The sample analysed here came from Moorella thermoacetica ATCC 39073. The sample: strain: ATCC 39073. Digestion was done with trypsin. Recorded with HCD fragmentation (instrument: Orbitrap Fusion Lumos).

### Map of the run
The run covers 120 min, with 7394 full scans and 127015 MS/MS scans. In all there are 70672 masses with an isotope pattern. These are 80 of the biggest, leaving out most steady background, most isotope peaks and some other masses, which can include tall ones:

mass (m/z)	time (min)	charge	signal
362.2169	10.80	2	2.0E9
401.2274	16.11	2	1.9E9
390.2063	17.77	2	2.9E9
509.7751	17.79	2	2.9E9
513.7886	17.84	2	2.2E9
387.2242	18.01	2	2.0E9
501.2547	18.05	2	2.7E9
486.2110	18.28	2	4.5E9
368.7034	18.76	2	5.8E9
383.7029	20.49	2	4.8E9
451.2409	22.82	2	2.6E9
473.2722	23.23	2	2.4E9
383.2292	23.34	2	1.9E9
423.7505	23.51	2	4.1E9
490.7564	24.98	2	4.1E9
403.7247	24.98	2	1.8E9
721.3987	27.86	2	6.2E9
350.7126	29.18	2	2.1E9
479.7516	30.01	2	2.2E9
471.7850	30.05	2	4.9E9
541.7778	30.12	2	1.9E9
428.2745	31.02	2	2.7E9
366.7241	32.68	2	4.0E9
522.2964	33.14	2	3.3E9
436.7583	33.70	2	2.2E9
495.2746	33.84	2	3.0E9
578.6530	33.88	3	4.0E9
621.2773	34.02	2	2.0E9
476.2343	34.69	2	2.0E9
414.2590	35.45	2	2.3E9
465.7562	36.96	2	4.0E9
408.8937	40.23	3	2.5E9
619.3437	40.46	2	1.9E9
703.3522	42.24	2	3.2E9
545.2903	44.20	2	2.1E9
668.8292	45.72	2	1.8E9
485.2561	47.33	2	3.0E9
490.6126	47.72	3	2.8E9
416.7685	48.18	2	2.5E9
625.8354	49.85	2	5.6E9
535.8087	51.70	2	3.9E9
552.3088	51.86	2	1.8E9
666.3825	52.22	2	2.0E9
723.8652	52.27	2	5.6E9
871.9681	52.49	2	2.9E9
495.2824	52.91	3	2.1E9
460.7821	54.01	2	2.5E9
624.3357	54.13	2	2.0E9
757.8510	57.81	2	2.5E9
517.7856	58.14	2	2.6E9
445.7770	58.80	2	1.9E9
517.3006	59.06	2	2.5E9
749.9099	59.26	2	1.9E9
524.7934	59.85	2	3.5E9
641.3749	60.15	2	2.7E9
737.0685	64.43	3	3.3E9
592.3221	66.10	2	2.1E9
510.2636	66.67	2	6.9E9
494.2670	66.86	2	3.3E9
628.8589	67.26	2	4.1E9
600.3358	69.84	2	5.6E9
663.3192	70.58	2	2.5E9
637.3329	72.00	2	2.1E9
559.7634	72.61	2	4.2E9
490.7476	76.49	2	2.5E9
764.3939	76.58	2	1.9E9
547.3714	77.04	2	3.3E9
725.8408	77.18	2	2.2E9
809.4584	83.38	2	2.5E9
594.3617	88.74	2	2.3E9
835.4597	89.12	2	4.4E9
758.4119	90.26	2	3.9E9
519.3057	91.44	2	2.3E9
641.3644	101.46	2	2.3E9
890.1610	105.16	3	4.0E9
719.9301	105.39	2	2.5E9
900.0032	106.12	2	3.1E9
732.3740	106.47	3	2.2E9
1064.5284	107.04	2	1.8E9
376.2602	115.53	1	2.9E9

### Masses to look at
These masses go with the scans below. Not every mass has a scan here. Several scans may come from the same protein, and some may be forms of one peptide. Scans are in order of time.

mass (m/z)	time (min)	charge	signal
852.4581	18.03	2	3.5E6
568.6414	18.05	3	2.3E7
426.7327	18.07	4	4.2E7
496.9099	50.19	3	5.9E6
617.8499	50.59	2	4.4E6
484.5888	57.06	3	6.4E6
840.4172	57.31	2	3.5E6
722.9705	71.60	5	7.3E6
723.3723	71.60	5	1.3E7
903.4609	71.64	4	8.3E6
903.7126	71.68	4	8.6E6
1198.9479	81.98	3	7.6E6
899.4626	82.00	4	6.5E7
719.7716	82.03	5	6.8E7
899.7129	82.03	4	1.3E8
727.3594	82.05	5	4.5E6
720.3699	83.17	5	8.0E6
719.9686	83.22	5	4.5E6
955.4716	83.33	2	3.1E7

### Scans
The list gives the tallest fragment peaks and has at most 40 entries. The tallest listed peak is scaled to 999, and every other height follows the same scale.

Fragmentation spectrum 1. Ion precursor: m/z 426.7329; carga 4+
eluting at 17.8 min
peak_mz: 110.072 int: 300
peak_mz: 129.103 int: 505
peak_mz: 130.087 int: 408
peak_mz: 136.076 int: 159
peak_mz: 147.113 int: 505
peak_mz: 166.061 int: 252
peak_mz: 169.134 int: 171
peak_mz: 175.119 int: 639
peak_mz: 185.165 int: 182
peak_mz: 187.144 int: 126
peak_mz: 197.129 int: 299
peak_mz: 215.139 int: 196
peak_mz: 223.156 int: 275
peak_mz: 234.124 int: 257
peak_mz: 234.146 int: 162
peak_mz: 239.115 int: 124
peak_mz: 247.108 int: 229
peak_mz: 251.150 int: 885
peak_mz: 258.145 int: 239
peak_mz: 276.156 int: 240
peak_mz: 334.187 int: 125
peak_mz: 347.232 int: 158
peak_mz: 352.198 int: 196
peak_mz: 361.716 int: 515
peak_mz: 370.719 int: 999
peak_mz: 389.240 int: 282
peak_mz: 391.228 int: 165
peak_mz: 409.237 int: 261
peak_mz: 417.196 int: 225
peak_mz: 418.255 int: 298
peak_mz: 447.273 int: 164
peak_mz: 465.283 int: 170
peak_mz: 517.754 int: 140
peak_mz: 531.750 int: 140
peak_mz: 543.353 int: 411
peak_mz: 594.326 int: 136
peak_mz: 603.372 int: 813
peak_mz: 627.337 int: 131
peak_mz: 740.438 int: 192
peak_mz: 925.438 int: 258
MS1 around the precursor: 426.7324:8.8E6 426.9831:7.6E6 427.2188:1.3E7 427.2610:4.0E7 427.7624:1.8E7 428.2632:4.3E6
Fragment ions: 147.113: y1, 129.103: y1-H2O, 543.353: y5, 130.087: y1-NH3, 110.072: immonium H, 215.139: y4-NH3^2, 185.165: a2, 234.146: y2, 347.232: y3
Interpretation: VLRPENEEGHPVLSK 0.90
From: 4-hydroxy-3-methylbut-2-enyl diphosphate reductase (ispH, Q2RIU7)

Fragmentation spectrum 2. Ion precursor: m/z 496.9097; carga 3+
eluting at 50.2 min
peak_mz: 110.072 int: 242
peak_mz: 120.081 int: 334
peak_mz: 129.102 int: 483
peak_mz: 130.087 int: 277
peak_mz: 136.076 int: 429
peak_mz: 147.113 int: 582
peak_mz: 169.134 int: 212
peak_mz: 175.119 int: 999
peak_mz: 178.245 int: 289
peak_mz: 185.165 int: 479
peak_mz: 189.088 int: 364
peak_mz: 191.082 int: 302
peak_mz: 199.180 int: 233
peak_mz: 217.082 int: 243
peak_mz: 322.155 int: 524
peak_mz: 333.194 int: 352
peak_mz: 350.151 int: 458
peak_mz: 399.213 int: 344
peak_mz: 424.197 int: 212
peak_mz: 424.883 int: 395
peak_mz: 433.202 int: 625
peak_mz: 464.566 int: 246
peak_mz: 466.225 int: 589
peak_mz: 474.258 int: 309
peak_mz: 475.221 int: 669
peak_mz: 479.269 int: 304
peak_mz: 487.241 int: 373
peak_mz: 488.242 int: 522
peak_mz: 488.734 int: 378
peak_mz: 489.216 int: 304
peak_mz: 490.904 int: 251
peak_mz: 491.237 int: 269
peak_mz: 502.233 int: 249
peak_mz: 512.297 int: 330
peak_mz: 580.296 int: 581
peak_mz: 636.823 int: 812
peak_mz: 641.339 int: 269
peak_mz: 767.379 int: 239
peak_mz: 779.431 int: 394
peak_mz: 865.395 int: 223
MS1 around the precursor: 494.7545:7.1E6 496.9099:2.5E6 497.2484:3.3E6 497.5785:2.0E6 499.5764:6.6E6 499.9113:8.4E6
Fragment ions: 175.119: y1, 636.823: y11^2, 424.883: y11^3, 189.088: a2, 399.213: y3, 512.297: y4, 491.237: precursor-NH3^3, 490.904: precursor-H2O^3, 502.233: y8^2, 217.082: b2, 110.072: immonium H
Interpretation: SEGVIPLNELSHR and a calcium ion in place of two protons (+37.947 Da), position not fixed by the fragments 0.40
From: 4-hydroxy-3-methylbut-2-enyl diphosphate reductase (ispH, Q2RIU7), if the peptide is right

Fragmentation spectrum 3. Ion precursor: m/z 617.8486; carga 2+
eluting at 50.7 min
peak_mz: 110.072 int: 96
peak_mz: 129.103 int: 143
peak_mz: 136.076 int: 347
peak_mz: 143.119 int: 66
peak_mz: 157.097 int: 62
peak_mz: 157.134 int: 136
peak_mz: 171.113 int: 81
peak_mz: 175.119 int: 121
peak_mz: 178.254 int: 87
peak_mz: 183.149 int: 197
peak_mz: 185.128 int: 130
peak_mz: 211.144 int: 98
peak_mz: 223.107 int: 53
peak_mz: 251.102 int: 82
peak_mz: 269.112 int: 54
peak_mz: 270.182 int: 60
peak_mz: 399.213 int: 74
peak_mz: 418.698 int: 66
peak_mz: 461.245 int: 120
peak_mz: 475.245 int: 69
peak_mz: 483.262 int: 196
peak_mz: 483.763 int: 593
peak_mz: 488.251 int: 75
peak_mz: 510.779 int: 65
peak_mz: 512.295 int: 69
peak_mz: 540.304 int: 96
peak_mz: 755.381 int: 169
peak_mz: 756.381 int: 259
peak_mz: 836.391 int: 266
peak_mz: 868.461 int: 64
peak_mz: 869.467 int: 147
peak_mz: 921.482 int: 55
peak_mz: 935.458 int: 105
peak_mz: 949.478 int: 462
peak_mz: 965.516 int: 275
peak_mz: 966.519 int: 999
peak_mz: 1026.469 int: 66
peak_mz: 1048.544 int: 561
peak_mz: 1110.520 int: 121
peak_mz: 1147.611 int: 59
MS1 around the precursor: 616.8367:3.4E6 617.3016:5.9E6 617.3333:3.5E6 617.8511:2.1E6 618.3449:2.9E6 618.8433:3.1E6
Fragment ions: 965.516: y8, 483.262: y8^2, 755.381: y6, 129.103: a2, 175.119: y1, 110.072: immonium H, 399.213: y3, 512.295: y4, 868.461: y7, 157.097: b2, 270.182: b3
Interpretation: GVIPLNELSHR 0.99
From: 4-hydroxy-3-methylbut-2-enyl diphosphate reductase (ispH, Q2RIU7)

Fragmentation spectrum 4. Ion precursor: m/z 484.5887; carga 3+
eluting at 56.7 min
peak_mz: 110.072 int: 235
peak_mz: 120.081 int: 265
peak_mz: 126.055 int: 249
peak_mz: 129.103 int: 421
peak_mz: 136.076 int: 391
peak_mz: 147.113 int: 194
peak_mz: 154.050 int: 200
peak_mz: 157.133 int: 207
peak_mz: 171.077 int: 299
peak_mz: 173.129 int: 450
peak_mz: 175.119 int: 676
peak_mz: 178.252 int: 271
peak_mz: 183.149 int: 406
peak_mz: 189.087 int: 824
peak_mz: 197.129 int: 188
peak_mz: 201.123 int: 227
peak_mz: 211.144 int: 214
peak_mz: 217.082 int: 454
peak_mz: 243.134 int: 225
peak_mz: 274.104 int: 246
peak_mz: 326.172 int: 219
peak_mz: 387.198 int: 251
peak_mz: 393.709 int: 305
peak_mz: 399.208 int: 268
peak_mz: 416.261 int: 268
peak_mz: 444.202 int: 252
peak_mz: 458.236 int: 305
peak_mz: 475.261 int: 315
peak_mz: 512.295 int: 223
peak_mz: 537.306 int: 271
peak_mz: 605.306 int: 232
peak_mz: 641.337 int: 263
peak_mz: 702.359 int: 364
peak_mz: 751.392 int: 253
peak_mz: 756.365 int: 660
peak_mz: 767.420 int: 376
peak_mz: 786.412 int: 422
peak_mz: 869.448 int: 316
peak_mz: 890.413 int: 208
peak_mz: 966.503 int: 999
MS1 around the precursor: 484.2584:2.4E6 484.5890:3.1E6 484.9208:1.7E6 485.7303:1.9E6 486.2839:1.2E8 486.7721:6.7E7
Compared with scan 3, the neutral mass is about 217.06 Da heavier. Recurring here: that scan's y1, y3 and y4.
Fragment ions: 966.503: y8, 189.087: a2, 175.119: y1, 756.365: y6, 217.082: b2, 869.448: y7, 399.208: y3, 641.337: y5, 274.104: b3, 110.072: immonium H, 512.295: y4, 326.172: internal PLN(+0.98)
Interpretation: SEGVIPLN(+0.98)ELSHR 0.99
From: 4-hydroxy-3-methylbut-2-enyl diphosphate reductase (ispH, Q2RIU7)

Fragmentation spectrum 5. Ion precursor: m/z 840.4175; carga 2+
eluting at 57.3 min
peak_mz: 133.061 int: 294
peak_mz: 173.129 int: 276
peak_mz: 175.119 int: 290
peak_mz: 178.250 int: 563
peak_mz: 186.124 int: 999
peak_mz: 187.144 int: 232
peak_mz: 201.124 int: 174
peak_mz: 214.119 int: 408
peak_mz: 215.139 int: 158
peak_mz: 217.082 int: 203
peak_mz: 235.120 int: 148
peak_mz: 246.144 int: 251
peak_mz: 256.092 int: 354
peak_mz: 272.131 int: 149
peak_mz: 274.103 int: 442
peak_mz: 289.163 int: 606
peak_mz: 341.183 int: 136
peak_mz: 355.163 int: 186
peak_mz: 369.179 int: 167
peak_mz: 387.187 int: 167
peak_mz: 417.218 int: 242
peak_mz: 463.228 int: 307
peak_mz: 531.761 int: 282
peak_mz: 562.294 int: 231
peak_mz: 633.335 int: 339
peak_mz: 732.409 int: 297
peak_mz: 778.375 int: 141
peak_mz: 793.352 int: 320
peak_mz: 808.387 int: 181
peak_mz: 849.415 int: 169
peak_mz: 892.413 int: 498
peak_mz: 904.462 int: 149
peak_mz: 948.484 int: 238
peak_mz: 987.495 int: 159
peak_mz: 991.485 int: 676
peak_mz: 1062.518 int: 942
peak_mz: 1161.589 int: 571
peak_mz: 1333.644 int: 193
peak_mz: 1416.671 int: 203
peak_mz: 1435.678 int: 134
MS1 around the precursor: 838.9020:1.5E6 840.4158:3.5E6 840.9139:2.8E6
Fragment ions: 186.124: a2, 1062.518: b10, 991.485: b9, 1161.589: b11, 892.413: b8, 274.103: internal GDT, 214.119: b2, 256.092: internal GDT-H2O, 633.335: internal PHEVVA, 793.352: b7, 463.228: internal PHEV, 133.061: y1, 531.761: b10^2, 173.129: internal VT-CO, 246.144: y2, 187.144: internal TI-CO, 217.082: internal TD, 1416.671: b14-H2O, 1333.644: b13, 201.124: internal VT, 387.187: internal GDTI, 215.139: internal TI, 235.120: internal PH
Interpretation: NVTDPHEVVAVGDTIN 0.99
From: 4-hydroxy-3-methylbut-2-enyl diphosphate reductase (ispH, Q2RIU7)

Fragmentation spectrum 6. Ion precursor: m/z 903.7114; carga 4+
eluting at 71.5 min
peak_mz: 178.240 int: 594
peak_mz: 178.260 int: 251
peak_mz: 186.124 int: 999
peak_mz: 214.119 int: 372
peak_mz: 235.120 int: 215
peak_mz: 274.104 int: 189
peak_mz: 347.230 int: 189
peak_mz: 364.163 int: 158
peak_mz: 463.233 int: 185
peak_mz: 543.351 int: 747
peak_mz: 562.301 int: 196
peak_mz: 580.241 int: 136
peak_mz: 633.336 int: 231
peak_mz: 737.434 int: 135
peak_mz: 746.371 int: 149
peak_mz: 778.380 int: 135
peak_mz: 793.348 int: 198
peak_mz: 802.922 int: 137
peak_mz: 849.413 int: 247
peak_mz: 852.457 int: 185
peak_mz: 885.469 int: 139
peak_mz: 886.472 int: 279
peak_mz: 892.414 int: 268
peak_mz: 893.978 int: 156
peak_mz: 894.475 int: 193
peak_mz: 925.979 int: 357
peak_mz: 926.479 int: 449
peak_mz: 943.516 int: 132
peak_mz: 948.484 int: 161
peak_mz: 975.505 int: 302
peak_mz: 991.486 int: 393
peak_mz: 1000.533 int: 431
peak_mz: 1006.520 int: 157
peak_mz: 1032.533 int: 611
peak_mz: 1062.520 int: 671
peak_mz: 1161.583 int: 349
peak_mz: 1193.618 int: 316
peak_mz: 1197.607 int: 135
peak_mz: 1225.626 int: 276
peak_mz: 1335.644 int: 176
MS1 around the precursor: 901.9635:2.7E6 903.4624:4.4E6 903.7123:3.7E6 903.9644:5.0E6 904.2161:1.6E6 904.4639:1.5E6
Fragment ions: 186.124: a2, 543.351: y5, 1062.520: b10, 1032.533: y18^2, 926.479: y16^2 iso1, 1000.533: y18-CH4SO^2, 991.486: b9, 214.119: b2, 925.979: y16^2, 1161.583: b11, 1193.618: y22-CH4SO^2, 975.505: y17^2, 1225.626: y22^2, 892.414: b8, 633.336: internal PHEVVA, 235.120: internal PH, 793.348: b7, 562.301: internal PHEVV, 894.475: y16-CH4SO^2 iso1, 274.104: internal GDT, 347.230: y3, 852.457: y15^2, 463.233: internal PHEV, 1335.644: y12, 364.163: internal PHE, 893.978: y16-CH4SO^2, 746.371: y13^2, 802.922: y14^2, 737.434: y7, 943.516: y17-CH4SO^2
Interpretation: NVTDPHEVVAVGDTINVM(+15.99)VLRPENEEGHPVLSK selected as M+1 0.99
From: 4-hydroxy-3-methylbut-2-enyl diphosphate reductase (ispH, Q2RIU7)

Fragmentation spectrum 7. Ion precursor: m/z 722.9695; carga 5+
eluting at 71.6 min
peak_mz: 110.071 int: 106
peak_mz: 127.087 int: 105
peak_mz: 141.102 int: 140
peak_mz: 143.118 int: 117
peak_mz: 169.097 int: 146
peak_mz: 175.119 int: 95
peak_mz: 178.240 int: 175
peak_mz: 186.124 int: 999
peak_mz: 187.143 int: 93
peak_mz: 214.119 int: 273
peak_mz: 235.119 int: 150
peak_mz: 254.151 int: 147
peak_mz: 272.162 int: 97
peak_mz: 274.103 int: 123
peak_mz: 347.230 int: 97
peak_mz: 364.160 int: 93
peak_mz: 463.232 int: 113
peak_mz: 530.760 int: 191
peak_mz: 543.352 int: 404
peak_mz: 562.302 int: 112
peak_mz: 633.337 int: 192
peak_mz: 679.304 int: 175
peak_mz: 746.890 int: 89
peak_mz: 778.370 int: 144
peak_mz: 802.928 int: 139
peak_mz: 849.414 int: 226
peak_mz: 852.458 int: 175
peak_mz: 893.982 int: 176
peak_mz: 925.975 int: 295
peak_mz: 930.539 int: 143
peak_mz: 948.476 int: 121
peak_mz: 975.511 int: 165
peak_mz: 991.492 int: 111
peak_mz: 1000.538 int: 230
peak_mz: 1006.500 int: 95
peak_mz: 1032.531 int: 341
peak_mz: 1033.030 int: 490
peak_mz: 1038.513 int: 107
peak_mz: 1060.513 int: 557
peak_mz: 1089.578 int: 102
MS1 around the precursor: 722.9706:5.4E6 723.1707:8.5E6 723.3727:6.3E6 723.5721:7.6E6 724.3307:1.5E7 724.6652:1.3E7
Fragment ions: 186.124: a2, 1033.030: y18^2 iso1, 543.352: y5, 1032.531: y18^2, 925.975: y16^2, 214.119: b2, 1000.538: y18-CH4SO^2, 633.337: internal PHEVVA, 893.982: y16-CH4SO^2, 852.458: y15^2, 975.511: y17^2, 802.928: y14^2, 274.103: internal GDT, 463.232: internal PHEV, 562.302: internal PHEVV, 991.492: b9, 110.071: immonium H, 347.230: y3, 364.160: internal PHE
Interpretation: NVTDPHEVVAVGDTINVM(+15.99)VLRPENEEGHPVLSK 0.90
From: 4-hydroxy-3-methylbut-2-enyl diphosphate reductase (ispH, Q2RIU7)

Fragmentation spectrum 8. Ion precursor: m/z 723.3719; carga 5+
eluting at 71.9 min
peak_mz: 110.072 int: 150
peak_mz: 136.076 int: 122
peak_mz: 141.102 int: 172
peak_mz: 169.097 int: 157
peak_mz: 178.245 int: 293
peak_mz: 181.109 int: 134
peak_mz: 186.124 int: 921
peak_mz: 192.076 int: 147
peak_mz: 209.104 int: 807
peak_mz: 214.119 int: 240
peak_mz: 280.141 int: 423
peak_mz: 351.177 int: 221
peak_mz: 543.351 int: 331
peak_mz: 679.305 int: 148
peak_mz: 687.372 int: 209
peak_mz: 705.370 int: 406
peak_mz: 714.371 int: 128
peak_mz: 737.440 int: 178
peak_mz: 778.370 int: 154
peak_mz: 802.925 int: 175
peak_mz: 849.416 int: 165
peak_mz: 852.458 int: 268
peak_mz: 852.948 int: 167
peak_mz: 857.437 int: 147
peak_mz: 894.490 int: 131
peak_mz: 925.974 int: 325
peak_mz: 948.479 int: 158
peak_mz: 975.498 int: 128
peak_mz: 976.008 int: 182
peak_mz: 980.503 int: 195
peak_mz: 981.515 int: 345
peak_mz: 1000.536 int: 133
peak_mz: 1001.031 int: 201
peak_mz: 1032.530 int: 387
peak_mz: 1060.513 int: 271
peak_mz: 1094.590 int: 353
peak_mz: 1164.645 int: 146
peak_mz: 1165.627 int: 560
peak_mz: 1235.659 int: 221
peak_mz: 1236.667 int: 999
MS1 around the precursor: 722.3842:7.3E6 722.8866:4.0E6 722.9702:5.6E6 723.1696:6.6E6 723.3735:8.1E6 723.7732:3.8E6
Fragment ions: 186.124: a2, 1032.530: y18^2, 543.351: y5, 925.974: y16^2, 852.458: y15^2, 214.119: b2, 1001.031: y18-CH4SO^2 iso1, 802.925: y14^2, 110.072: immonium H, 1000.536: y18-CH4SO^2
Interpretation: NVTDPHEVVAVGDTINVM(+15.99)VLRPENEEGHPVLSK selected as M+2 0.90
From: 4-hydroxy-3-methylbut-2-enyl diphosphate reductase (ispH, Q2RIU7)

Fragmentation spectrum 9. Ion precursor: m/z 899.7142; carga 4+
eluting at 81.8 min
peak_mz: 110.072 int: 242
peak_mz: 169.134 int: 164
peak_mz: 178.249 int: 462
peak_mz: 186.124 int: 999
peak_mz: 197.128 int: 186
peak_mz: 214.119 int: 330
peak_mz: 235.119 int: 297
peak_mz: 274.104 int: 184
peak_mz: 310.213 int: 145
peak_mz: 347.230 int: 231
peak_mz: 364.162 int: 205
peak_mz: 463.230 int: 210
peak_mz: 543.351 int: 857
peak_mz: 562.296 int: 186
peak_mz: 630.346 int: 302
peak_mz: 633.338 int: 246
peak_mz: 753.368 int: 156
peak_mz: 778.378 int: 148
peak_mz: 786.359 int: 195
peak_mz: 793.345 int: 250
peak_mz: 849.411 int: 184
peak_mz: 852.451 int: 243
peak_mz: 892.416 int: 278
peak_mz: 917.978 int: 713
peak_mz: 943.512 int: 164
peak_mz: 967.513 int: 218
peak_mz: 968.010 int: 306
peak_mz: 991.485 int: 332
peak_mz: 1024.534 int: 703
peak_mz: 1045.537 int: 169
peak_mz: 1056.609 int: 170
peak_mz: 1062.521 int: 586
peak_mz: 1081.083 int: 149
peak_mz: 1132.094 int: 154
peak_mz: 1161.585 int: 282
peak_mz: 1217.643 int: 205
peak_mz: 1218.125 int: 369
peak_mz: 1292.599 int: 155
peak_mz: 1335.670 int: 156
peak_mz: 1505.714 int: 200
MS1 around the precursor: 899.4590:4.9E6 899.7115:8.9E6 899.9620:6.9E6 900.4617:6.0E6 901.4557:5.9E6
Fragment ions: 186.124: a2, 543.351: y5, 917.978: y16^2, 1024.534: y18^2, 1062.521: b10, 991.485: b9, 214.119: b2, 968.010: y17^2 iso1, 235.119: internal PH, 1161.585: b11, 892.416: b8, 793.345: b7, 633.338: internal PHEVVA, 852.451: y15^2, 110.072: immonium H, 347.230: y3, 967.513: y17^2, 463.230: internal PHEV, 364.162: internal PHE, 197.128: internal PV, 562.296: internal PHEVV, 274.104: internal GDT, 169.134: internal PV-CO, 1081.083: y19^2, 310.213: internal PVL
Interpretation: NVTDPHEVVAVGDTINVMVLRPENEEGHPVLSK selected as M+1 0.90
From: 4-hydroxy-3-methylbut-2-enyl diphosphate reductase (ispH, Q2RIU7)

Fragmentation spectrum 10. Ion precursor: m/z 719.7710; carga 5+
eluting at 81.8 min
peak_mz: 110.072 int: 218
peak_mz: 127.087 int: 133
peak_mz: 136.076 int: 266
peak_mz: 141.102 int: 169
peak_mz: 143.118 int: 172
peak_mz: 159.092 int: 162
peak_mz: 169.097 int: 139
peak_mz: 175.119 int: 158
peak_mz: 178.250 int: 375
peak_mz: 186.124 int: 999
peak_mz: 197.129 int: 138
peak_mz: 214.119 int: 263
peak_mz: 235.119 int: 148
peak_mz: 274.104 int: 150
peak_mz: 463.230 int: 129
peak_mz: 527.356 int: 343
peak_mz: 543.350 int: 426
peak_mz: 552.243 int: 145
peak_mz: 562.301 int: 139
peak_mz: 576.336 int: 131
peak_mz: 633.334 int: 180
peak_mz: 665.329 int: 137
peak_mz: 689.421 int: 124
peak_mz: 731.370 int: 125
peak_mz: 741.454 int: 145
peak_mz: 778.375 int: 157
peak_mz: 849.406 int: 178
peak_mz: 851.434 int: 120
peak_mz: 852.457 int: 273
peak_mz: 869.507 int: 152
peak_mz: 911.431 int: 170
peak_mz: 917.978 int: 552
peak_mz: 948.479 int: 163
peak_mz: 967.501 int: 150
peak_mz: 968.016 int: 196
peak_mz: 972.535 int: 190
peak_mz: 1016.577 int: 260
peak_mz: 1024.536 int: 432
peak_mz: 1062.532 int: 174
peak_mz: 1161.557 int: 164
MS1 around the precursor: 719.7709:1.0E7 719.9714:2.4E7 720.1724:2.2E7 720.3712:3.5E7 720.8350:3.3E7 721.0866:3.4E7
Against scan 7, the neutral mass is about 15.99 Da lighter. Recurring here: scan 7's b2, y5 and y15^2. Moved by the same mass, divided by the ion's charge: that scan's y16^2 to 917.978, y18^2 to 1024.536.
Fragment ions: 186.124: a2, 917.978: y16^2, 1024.536: y18^2, 543.350: y5, 852.457: y15^2, 214.119: b2, 110.072: immonium H, 633.334: internal PHEVVA, 274.104: internal GDT, 562.301: internal PHEVV, 463.230: internal PHEV
Interpretation: NVTDPHEVVAVGDTINVMVLRPENEEGHPVLSK 0.60
From: 4-hydroxy-3-methylbut-2-enyl diphosphate reductase (ispH, Q2RIU7), if the peptide is right
Further peaks fit a co-eluting peptide: TGTYFQDVPLGLK (2+), giving 527.356: y5, 741.454: y7, 869.507: y8, 1016.577: y9

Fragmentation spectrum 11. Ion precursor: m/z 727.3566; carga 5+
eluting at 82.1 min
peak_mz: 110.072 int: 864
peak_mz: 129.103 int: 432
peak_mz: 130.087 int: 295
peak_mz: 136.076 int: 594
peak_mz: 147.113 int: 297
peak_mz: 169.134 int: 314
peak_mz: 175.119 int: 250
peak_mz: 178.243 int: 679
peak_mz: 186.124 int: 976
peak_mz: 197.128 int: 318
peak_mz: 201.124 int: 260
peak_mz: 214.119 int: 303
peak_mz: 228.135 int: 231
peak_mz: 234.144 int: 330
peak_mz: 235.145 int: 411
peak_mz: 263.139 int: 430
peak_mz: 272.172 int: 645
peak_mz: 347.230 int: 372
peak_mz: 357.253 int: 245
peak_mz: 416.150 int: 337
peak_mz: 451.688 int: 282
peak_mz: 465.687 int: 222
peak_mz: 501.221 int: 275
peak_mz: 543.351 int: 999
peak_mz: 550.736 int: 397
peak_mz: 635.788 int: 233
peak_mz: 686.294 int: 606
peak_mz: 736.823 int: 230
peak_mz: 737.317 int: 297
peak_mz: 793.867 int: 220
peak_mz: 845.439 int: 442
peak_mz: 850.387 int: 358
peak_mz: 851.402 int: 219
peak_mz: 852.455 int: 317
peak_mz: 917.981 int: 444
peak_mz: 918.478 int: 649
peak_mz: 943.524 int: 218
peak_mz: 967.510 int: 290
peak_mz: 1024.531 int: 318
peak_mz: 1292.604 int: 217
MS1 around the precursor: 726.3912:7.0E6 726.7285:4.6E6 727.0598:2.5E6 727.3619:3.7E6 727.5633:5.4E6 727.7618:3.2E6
Fragment ions: 543.351: y5, 186.124: a2, 110.072: immonium H, 918.478: y16^2 iso1, 686.294: b13^2, 917.981: y16^2, 129.103: y1-H2O, 550.736: b10^2, 347.230: y3, 850.387: b16^2, 416.150: b7^2, 234.144: y2, 197.128: internal PV, 1024.531: y18^2, 852.455: y15^2, 169.134: internal PV-CO, 214.119: b2, 147.113: y1, 130.087: y1-NH3, 967.510: y17^2, 201.124: internal VT, 228.135: internal IN, 736.823: b14^2, 465.687: b8^2
Interpretation: NVTDPHEVVAVGDTINVMVLRPENEEGHPVLSK plus a calcium ion in place of two protons (+37.947 Da), site not determined 0.40
From: 4-hydroxy-3-methylbut-2-enyl diphosphate reductase (ispH, Q2RIU7), if the peptide is right

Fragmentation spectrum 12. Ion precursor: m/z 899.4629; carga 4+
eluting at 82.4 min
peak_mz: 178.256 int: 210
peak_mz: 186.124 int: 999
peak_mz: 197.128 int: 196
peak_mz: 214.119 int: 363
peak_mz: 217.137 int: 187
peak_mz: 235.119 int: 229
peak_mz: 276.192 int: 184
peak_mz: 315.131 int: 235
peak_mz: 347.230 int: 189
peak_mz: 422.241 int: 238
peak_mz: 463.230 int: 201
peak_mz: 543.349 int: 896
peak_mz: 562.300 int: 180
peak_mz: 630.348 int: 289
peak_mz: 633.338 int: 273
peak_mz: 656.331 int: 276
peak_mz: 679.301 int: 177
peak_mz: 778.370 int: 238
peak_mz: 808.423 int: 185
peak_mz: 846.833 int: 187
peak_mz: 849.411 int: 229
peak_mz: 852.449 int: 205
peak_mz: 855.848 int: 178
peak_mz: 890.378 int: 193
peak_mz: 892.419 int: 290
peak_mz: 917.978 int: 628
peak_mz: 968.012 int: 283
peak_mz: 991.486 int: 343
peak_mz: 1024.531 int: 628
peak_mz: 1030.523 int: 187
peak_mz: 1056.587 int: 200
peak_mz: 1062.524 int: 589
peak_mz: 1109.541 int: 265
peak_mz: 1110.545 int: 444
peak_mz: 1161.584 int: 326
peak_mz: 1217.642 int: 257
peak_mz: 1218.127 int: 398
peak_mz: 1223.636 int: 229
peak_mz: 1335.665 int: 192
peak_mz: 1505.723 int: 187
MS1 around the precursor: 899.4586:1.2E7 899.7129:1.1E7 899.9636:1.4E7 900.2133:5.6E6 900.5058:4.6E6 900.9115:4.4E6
Compared with scan 7, this peptide measures about 15.99 Da lighter. Shared peaks include that scan's b2, b9, y3, y5 and y15^2. Moved by the same mass, divided by the ion's charge: that scan's y16^2 to 917.978, y18^2 to 1024.531.
Fragment ions: 186.124: a2, 543.349: y5, 917.978: y16^2, 1024.531: y18^2, 1062.524: b10, 214.119: b2, 991.486: b9, 1161.584: b11, 892.419: b8, 633.338: internal PHEVVA, 1109.541: y10, 1217.642: y22^2, 235.119: internal PH, 852.449: y15^2, 463.230: internal PHEV, 197.128: internal PV, 1335.665: y12, 347.230: y3, 562.300: internal PHEVV
Interpretation: NVTDPHEVVAVGDTINVMVLRPENEEGHPVLSK 0.90
From: 4-hydroxy-3-methylbut-2-enyl diphosphate reductase (ispH, Q2RIU7)

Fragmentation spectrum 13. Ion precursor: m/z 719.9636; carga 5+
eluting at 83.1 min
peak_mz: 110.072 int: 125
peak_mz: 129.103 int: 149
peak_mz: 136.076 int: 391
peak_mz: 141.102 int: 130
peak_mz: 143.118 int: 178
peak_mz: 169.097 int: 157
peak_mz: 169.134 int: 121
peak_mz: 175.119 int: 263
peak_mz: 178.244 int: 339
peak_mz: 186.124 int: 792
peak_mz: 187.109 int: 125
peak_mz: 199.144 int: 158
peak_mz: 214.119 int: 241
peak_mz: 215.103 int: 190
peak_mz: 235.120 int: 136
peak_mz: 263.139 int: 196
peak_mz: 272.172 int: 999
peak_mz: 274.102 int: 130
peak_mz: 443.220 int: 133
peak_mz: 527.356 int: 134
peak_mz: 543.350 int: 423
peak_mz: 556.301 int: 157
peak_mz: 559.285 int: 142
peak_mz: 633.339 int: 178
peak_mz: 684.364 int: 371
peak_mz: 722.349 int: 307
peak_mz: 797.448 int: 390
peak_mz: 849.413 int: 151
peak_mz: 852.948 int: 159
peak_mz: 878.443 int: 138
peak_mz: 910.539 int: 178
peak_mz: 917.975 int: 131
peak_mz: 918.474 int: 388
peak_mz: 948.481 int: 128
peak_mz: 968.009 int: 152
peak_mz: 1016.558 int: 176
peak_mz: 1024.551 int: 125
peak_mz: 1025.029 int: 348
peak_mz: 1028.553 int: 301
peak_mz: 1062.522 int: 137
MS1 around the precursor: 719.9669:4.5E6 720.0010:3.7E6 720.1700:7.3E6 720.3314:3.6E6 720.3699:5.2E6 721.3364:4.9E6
Relative to scan 12, the neutral mass is about 0.96 Da heavier. The peaks in common include scan 12's b2, b10 and y5. Moved by the same mass, divided by the ion's charge: that scan's y15^2 to 852.948, y16^2 to 918.474, y18^2 to 1025.029.
Fragment ions: 186.124: a2, 543.350: y5, 918.474: y16^2, 1025.029: y18^2, 214.119: b2, 633.339: internal PHEVVA, 852.948: y15^2, 968.009: y17^2, 129.103: y1-H2O, 1062.522: b10, 274.102: internal GDT, 110.072: immonium H
Interpretation: NVTDPHEVVAVGDTINVMVLRPEN(+0.98)EEGHPVLSK 0.50
From: 4-hydroxy-3-methylbut-2-enyl diphosphate reductase (ispH, Q2RIU7), if the peptide is right

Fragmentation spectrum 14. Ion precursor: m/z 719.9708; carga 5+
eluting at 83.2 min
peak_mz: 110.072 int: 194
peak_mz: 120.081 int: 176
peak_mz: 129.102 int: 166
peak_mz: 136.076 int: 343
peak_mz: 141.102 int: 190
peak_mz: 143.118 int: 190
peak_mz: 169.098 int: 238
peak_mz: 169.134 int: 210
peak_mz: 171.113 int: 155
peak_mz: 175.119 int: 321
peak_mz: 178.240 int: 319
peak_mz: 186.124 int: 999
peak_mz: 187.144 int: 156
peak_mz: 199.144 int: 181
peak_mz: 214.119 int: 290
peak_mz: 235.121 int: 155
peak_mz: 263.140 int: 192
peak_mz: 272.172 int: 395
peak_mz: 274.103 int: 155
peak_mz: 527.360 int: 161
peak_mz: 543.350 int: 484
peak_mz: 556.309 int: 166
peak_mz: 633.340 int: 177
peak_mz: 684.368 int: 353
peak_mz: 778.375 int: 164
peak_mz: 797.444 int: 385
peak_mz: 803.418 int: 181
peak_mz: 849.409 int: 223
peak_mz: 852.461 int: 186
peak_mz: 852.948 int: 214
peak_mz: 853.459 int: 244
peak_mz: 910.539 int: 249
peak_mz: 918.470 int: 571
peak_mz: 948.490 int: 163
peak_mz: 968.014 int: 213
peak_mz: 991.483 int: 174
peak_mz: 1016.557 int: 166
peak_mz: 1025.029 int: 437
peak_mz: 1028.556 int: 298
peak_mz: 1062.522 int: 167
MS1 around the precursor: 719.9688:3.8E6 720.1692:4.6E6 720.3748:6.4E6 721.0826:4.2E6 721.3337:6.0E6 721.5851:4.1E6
Against scan 12, the neutral mass is about 1.00 Da heavier. The peaks in common include that scan's b2, b9, b10 and y5. Moved by the same mass, divided by the ion's charge: that scan's y15^2 to 852.948, y16^2 to 918.470, y18^2 to 1025.029.
Fragment ions: 186.124: a2, 918.470: y16^2, 543.350: y5, 1025.029: y18^2, 214.119: b2, 852.948: y15^2, 968.014: y17^2, 110.072: immonium H, 803.418: y14^2, 633.340: internal PHEVVA, 991.483: b9, 1062.522: b10, 129.102: y1-H2O, 274.103: internal GDT
Interpretation: NVTDPHEVVAVGDTINVMVLRPEN(+0.98)EEGHPVLSK 0.75
From: 4-hydroxy-3-methylbut-2-enyl diphosphate reductase (ispH, Q2RIU7), if the peptide is right

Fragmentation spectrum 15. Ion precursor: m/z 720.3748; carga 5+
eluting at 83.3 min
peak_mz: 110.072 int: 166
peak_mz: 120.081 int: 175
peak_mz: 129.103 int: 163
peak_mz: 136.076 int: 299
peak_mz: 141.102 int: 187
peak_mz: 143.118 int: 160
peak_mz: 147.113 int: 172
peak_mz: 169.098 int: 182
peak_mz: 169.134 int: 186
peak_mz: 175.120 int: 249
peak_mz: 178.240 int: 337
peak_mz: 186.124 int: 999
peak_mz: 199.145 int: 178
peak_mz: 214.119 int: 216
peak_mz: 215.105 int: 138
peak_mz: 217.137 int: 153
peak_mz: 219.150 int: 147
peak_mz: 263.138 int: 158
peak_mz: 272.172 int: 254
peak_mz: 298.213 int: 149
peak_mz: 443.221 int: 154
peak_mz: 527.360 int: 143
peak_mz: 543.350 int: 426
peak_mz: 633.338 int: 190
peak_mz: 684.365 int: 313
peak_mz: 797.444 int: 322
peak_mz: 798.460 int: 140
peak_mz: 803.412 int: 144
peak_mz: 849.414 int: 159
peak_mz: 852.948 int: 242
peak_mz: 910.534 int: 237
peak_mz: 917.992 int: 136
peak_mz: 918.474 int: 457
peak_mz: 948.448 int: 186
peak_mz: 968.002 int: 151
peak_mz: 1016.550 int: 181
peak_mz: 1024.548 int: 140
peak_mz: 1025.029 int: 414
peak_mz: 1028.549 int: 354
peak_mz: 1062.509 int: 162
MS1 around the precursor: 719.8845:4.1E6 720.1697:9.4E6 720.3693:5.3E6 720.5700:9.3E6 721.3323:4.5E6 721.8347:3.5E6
Fragment ions: 186.124: a2, 918.474: y16^2, 543.350: y5, 1025.029: y18^2, 852.948: y15^2, 214.119: b2, 633.338: internal PHEVVA, 147.113: y1, 110.072: immonium H, 129.103: y1-H2O, 1062.509: b10, 968.002: y17^2, 803.412: y14^2
Interpretation: NVTDPHEVVAVGDTINVMVLRPEN(+0.98)EEGHPVLSK selected as M+2 0.90
From: 4-hydroxy-3-methylbut-2-enyl diphosphate reductase (ispH, Q2RIU7)

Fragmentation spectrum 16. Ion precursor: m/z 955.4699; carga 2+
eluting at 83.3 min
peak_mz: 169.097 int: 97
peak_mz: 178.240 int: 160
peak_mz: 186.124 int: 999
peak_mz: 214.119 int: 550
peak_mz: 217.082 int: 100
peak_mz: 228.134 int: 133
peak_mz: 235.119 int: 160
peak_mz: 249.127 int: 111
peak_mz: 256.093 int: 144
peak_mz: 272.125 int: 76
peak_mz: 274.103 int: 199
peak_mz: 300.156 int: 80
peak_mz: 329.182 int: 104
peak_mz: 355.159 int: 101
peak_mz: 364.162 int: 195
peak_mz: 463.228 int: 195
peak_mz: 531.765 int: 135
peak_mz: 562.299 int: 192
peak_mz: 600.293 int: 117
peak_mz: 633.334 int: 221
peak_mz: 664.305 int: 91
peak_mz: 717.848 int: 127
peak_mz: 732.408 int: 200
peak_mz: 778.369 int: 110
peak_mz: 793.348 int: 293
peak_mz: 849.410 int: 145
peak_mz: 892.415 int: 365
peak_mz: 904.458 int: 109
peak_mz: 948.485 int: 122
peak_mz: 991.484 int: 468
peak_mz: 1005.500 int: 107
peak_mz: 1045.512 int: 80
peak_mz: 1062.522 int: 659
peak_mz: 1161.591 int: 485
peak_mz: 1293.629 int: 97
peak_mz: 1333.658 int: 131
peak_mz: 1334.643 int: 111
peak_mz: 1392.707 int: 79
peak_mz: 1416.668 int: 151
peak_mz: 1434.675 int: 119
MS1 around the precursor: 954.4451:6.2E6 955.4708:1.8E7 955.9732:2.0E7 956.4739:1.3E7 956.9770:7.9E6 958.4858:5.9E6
Against scan 5, this peptide measures about 230.10 Da heavier. Shared peaks include that scan's b2, b7, b8, b9, b10, b10^2 and b11.
Fragment ions: 186.124: a2, 1062.522: b10, 214.119: b2, 1161.591: b11, 991.484: b9, 892.415: b8, 793.348: b7, 633.334: internal PHEVVA, 274.103: internal GDT, 463.228: internal PHEV, 364.162: internal PHE, 562.299: internal PHEVV, 235.119: internal PH, 1416.668: b14-H2O, 256.093: internal GDT-H2O, 531.765: b10^2, 228.134: internal IN, 717.848: b14^2, 1434.675: b14, 249.127: y2, 329.182: internal TIN, 217.082: internal TD, 664.305: b6, 272.125: internal VGD
Interpretation: NVTDPHEVVAVGDTINVM 0.99
From: 4-hydroxy-3-methylbut-2-enyl diphosphate reductase (ispH, Q2RIU7)

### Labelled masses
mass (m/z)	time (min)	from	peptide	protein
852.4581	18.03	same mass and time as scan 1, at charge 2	VLRPENEEGHPVLSK	ispH
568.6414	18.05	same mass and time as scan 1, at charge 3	VLRPENEEGHPVLSK	ispH
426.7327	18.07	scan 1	VLRPENEEGHPVLSK	ispH
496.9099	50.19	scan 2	SEGVIPLNELSHR and a calcium ion in place of two protons (+37.947 Da), position not fixed by the fragments (only a guess)	ispH, if the peptide is right
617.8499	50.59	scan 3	GVIPLNELSHR	ispH
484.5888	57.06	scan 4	SEGVIPLN(+0.98)ELSHR	ispH
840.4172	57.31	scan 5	NVTDPHEVVAVGDTIN	ispH
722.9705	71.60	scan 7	NVTDPHEVVAVGDTINVM(+15.99)VLRPENEEGHPVLSK	ispH
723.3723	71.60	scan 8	NVTDPHEVVAVGDTINVM(+15.99)VLRPENEEGHPVLSK selected as M+2	ispH
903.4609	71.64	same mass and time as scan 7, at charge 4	NVTDPHEVVAVGDTINVM(+15.99)VLRPENEEGHPVLSK	ispH
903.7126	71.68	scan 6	NVTDPHEVVAVGDTINVM(+15.99)VLRPENEEGHPVLSK selected as M+1	ispH
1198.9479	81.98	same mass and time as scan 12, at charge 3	NVTDPHEVVAVGDTINVMVLRPENEEGHPVLSK	ispH
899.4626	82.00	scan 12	NVTDPHEVVAVGDTINVMVLRPENEEGHPVLSK	ispH
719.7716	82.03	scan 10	NVTDPHEVVAVGDTINVMVLRPENEEGHPVLSK (uncertain)	ispH, if the peptide is right
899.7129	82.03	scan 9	NVTDPHEVVAVGDTINVMVLRPENEEGHPVLSK selected as M+1	ispH
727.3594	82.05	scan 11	NVTDPHEVVAVGDTINVMVLRPENEEGHPVLSK, carrying a calcium ion in place of two protons (+37.947 Da) at an undetermined site (only a guess)	ispH, if the peptide is right
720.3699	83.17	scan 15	NVTDPHEVVAVGDTINVMVLRPEN(+0.98)EEGHPVLSK selected as M+2	ispH
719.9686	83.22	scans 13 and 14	NVTDPHEVVAVGDTINVMVLRPEN(+0.98)EEGHPVLSK (uncertain)	ispH, if the peptide is right
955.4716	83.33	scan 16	NVTDPHEVVAVGDTINVM	ispH

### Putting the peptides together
- Scans 1, 3, 4, 5, 6, 7, 8, 9, 12, 15 and 16: 6 peptides of 4-hydroxy-3-methylbut-2-enyl diphosphate reductase (ispH, Q2RIU7). These scans cover residues 388-433 of its 736 residues. Scans 2, 10, 11, 13 and 14 may belong here too.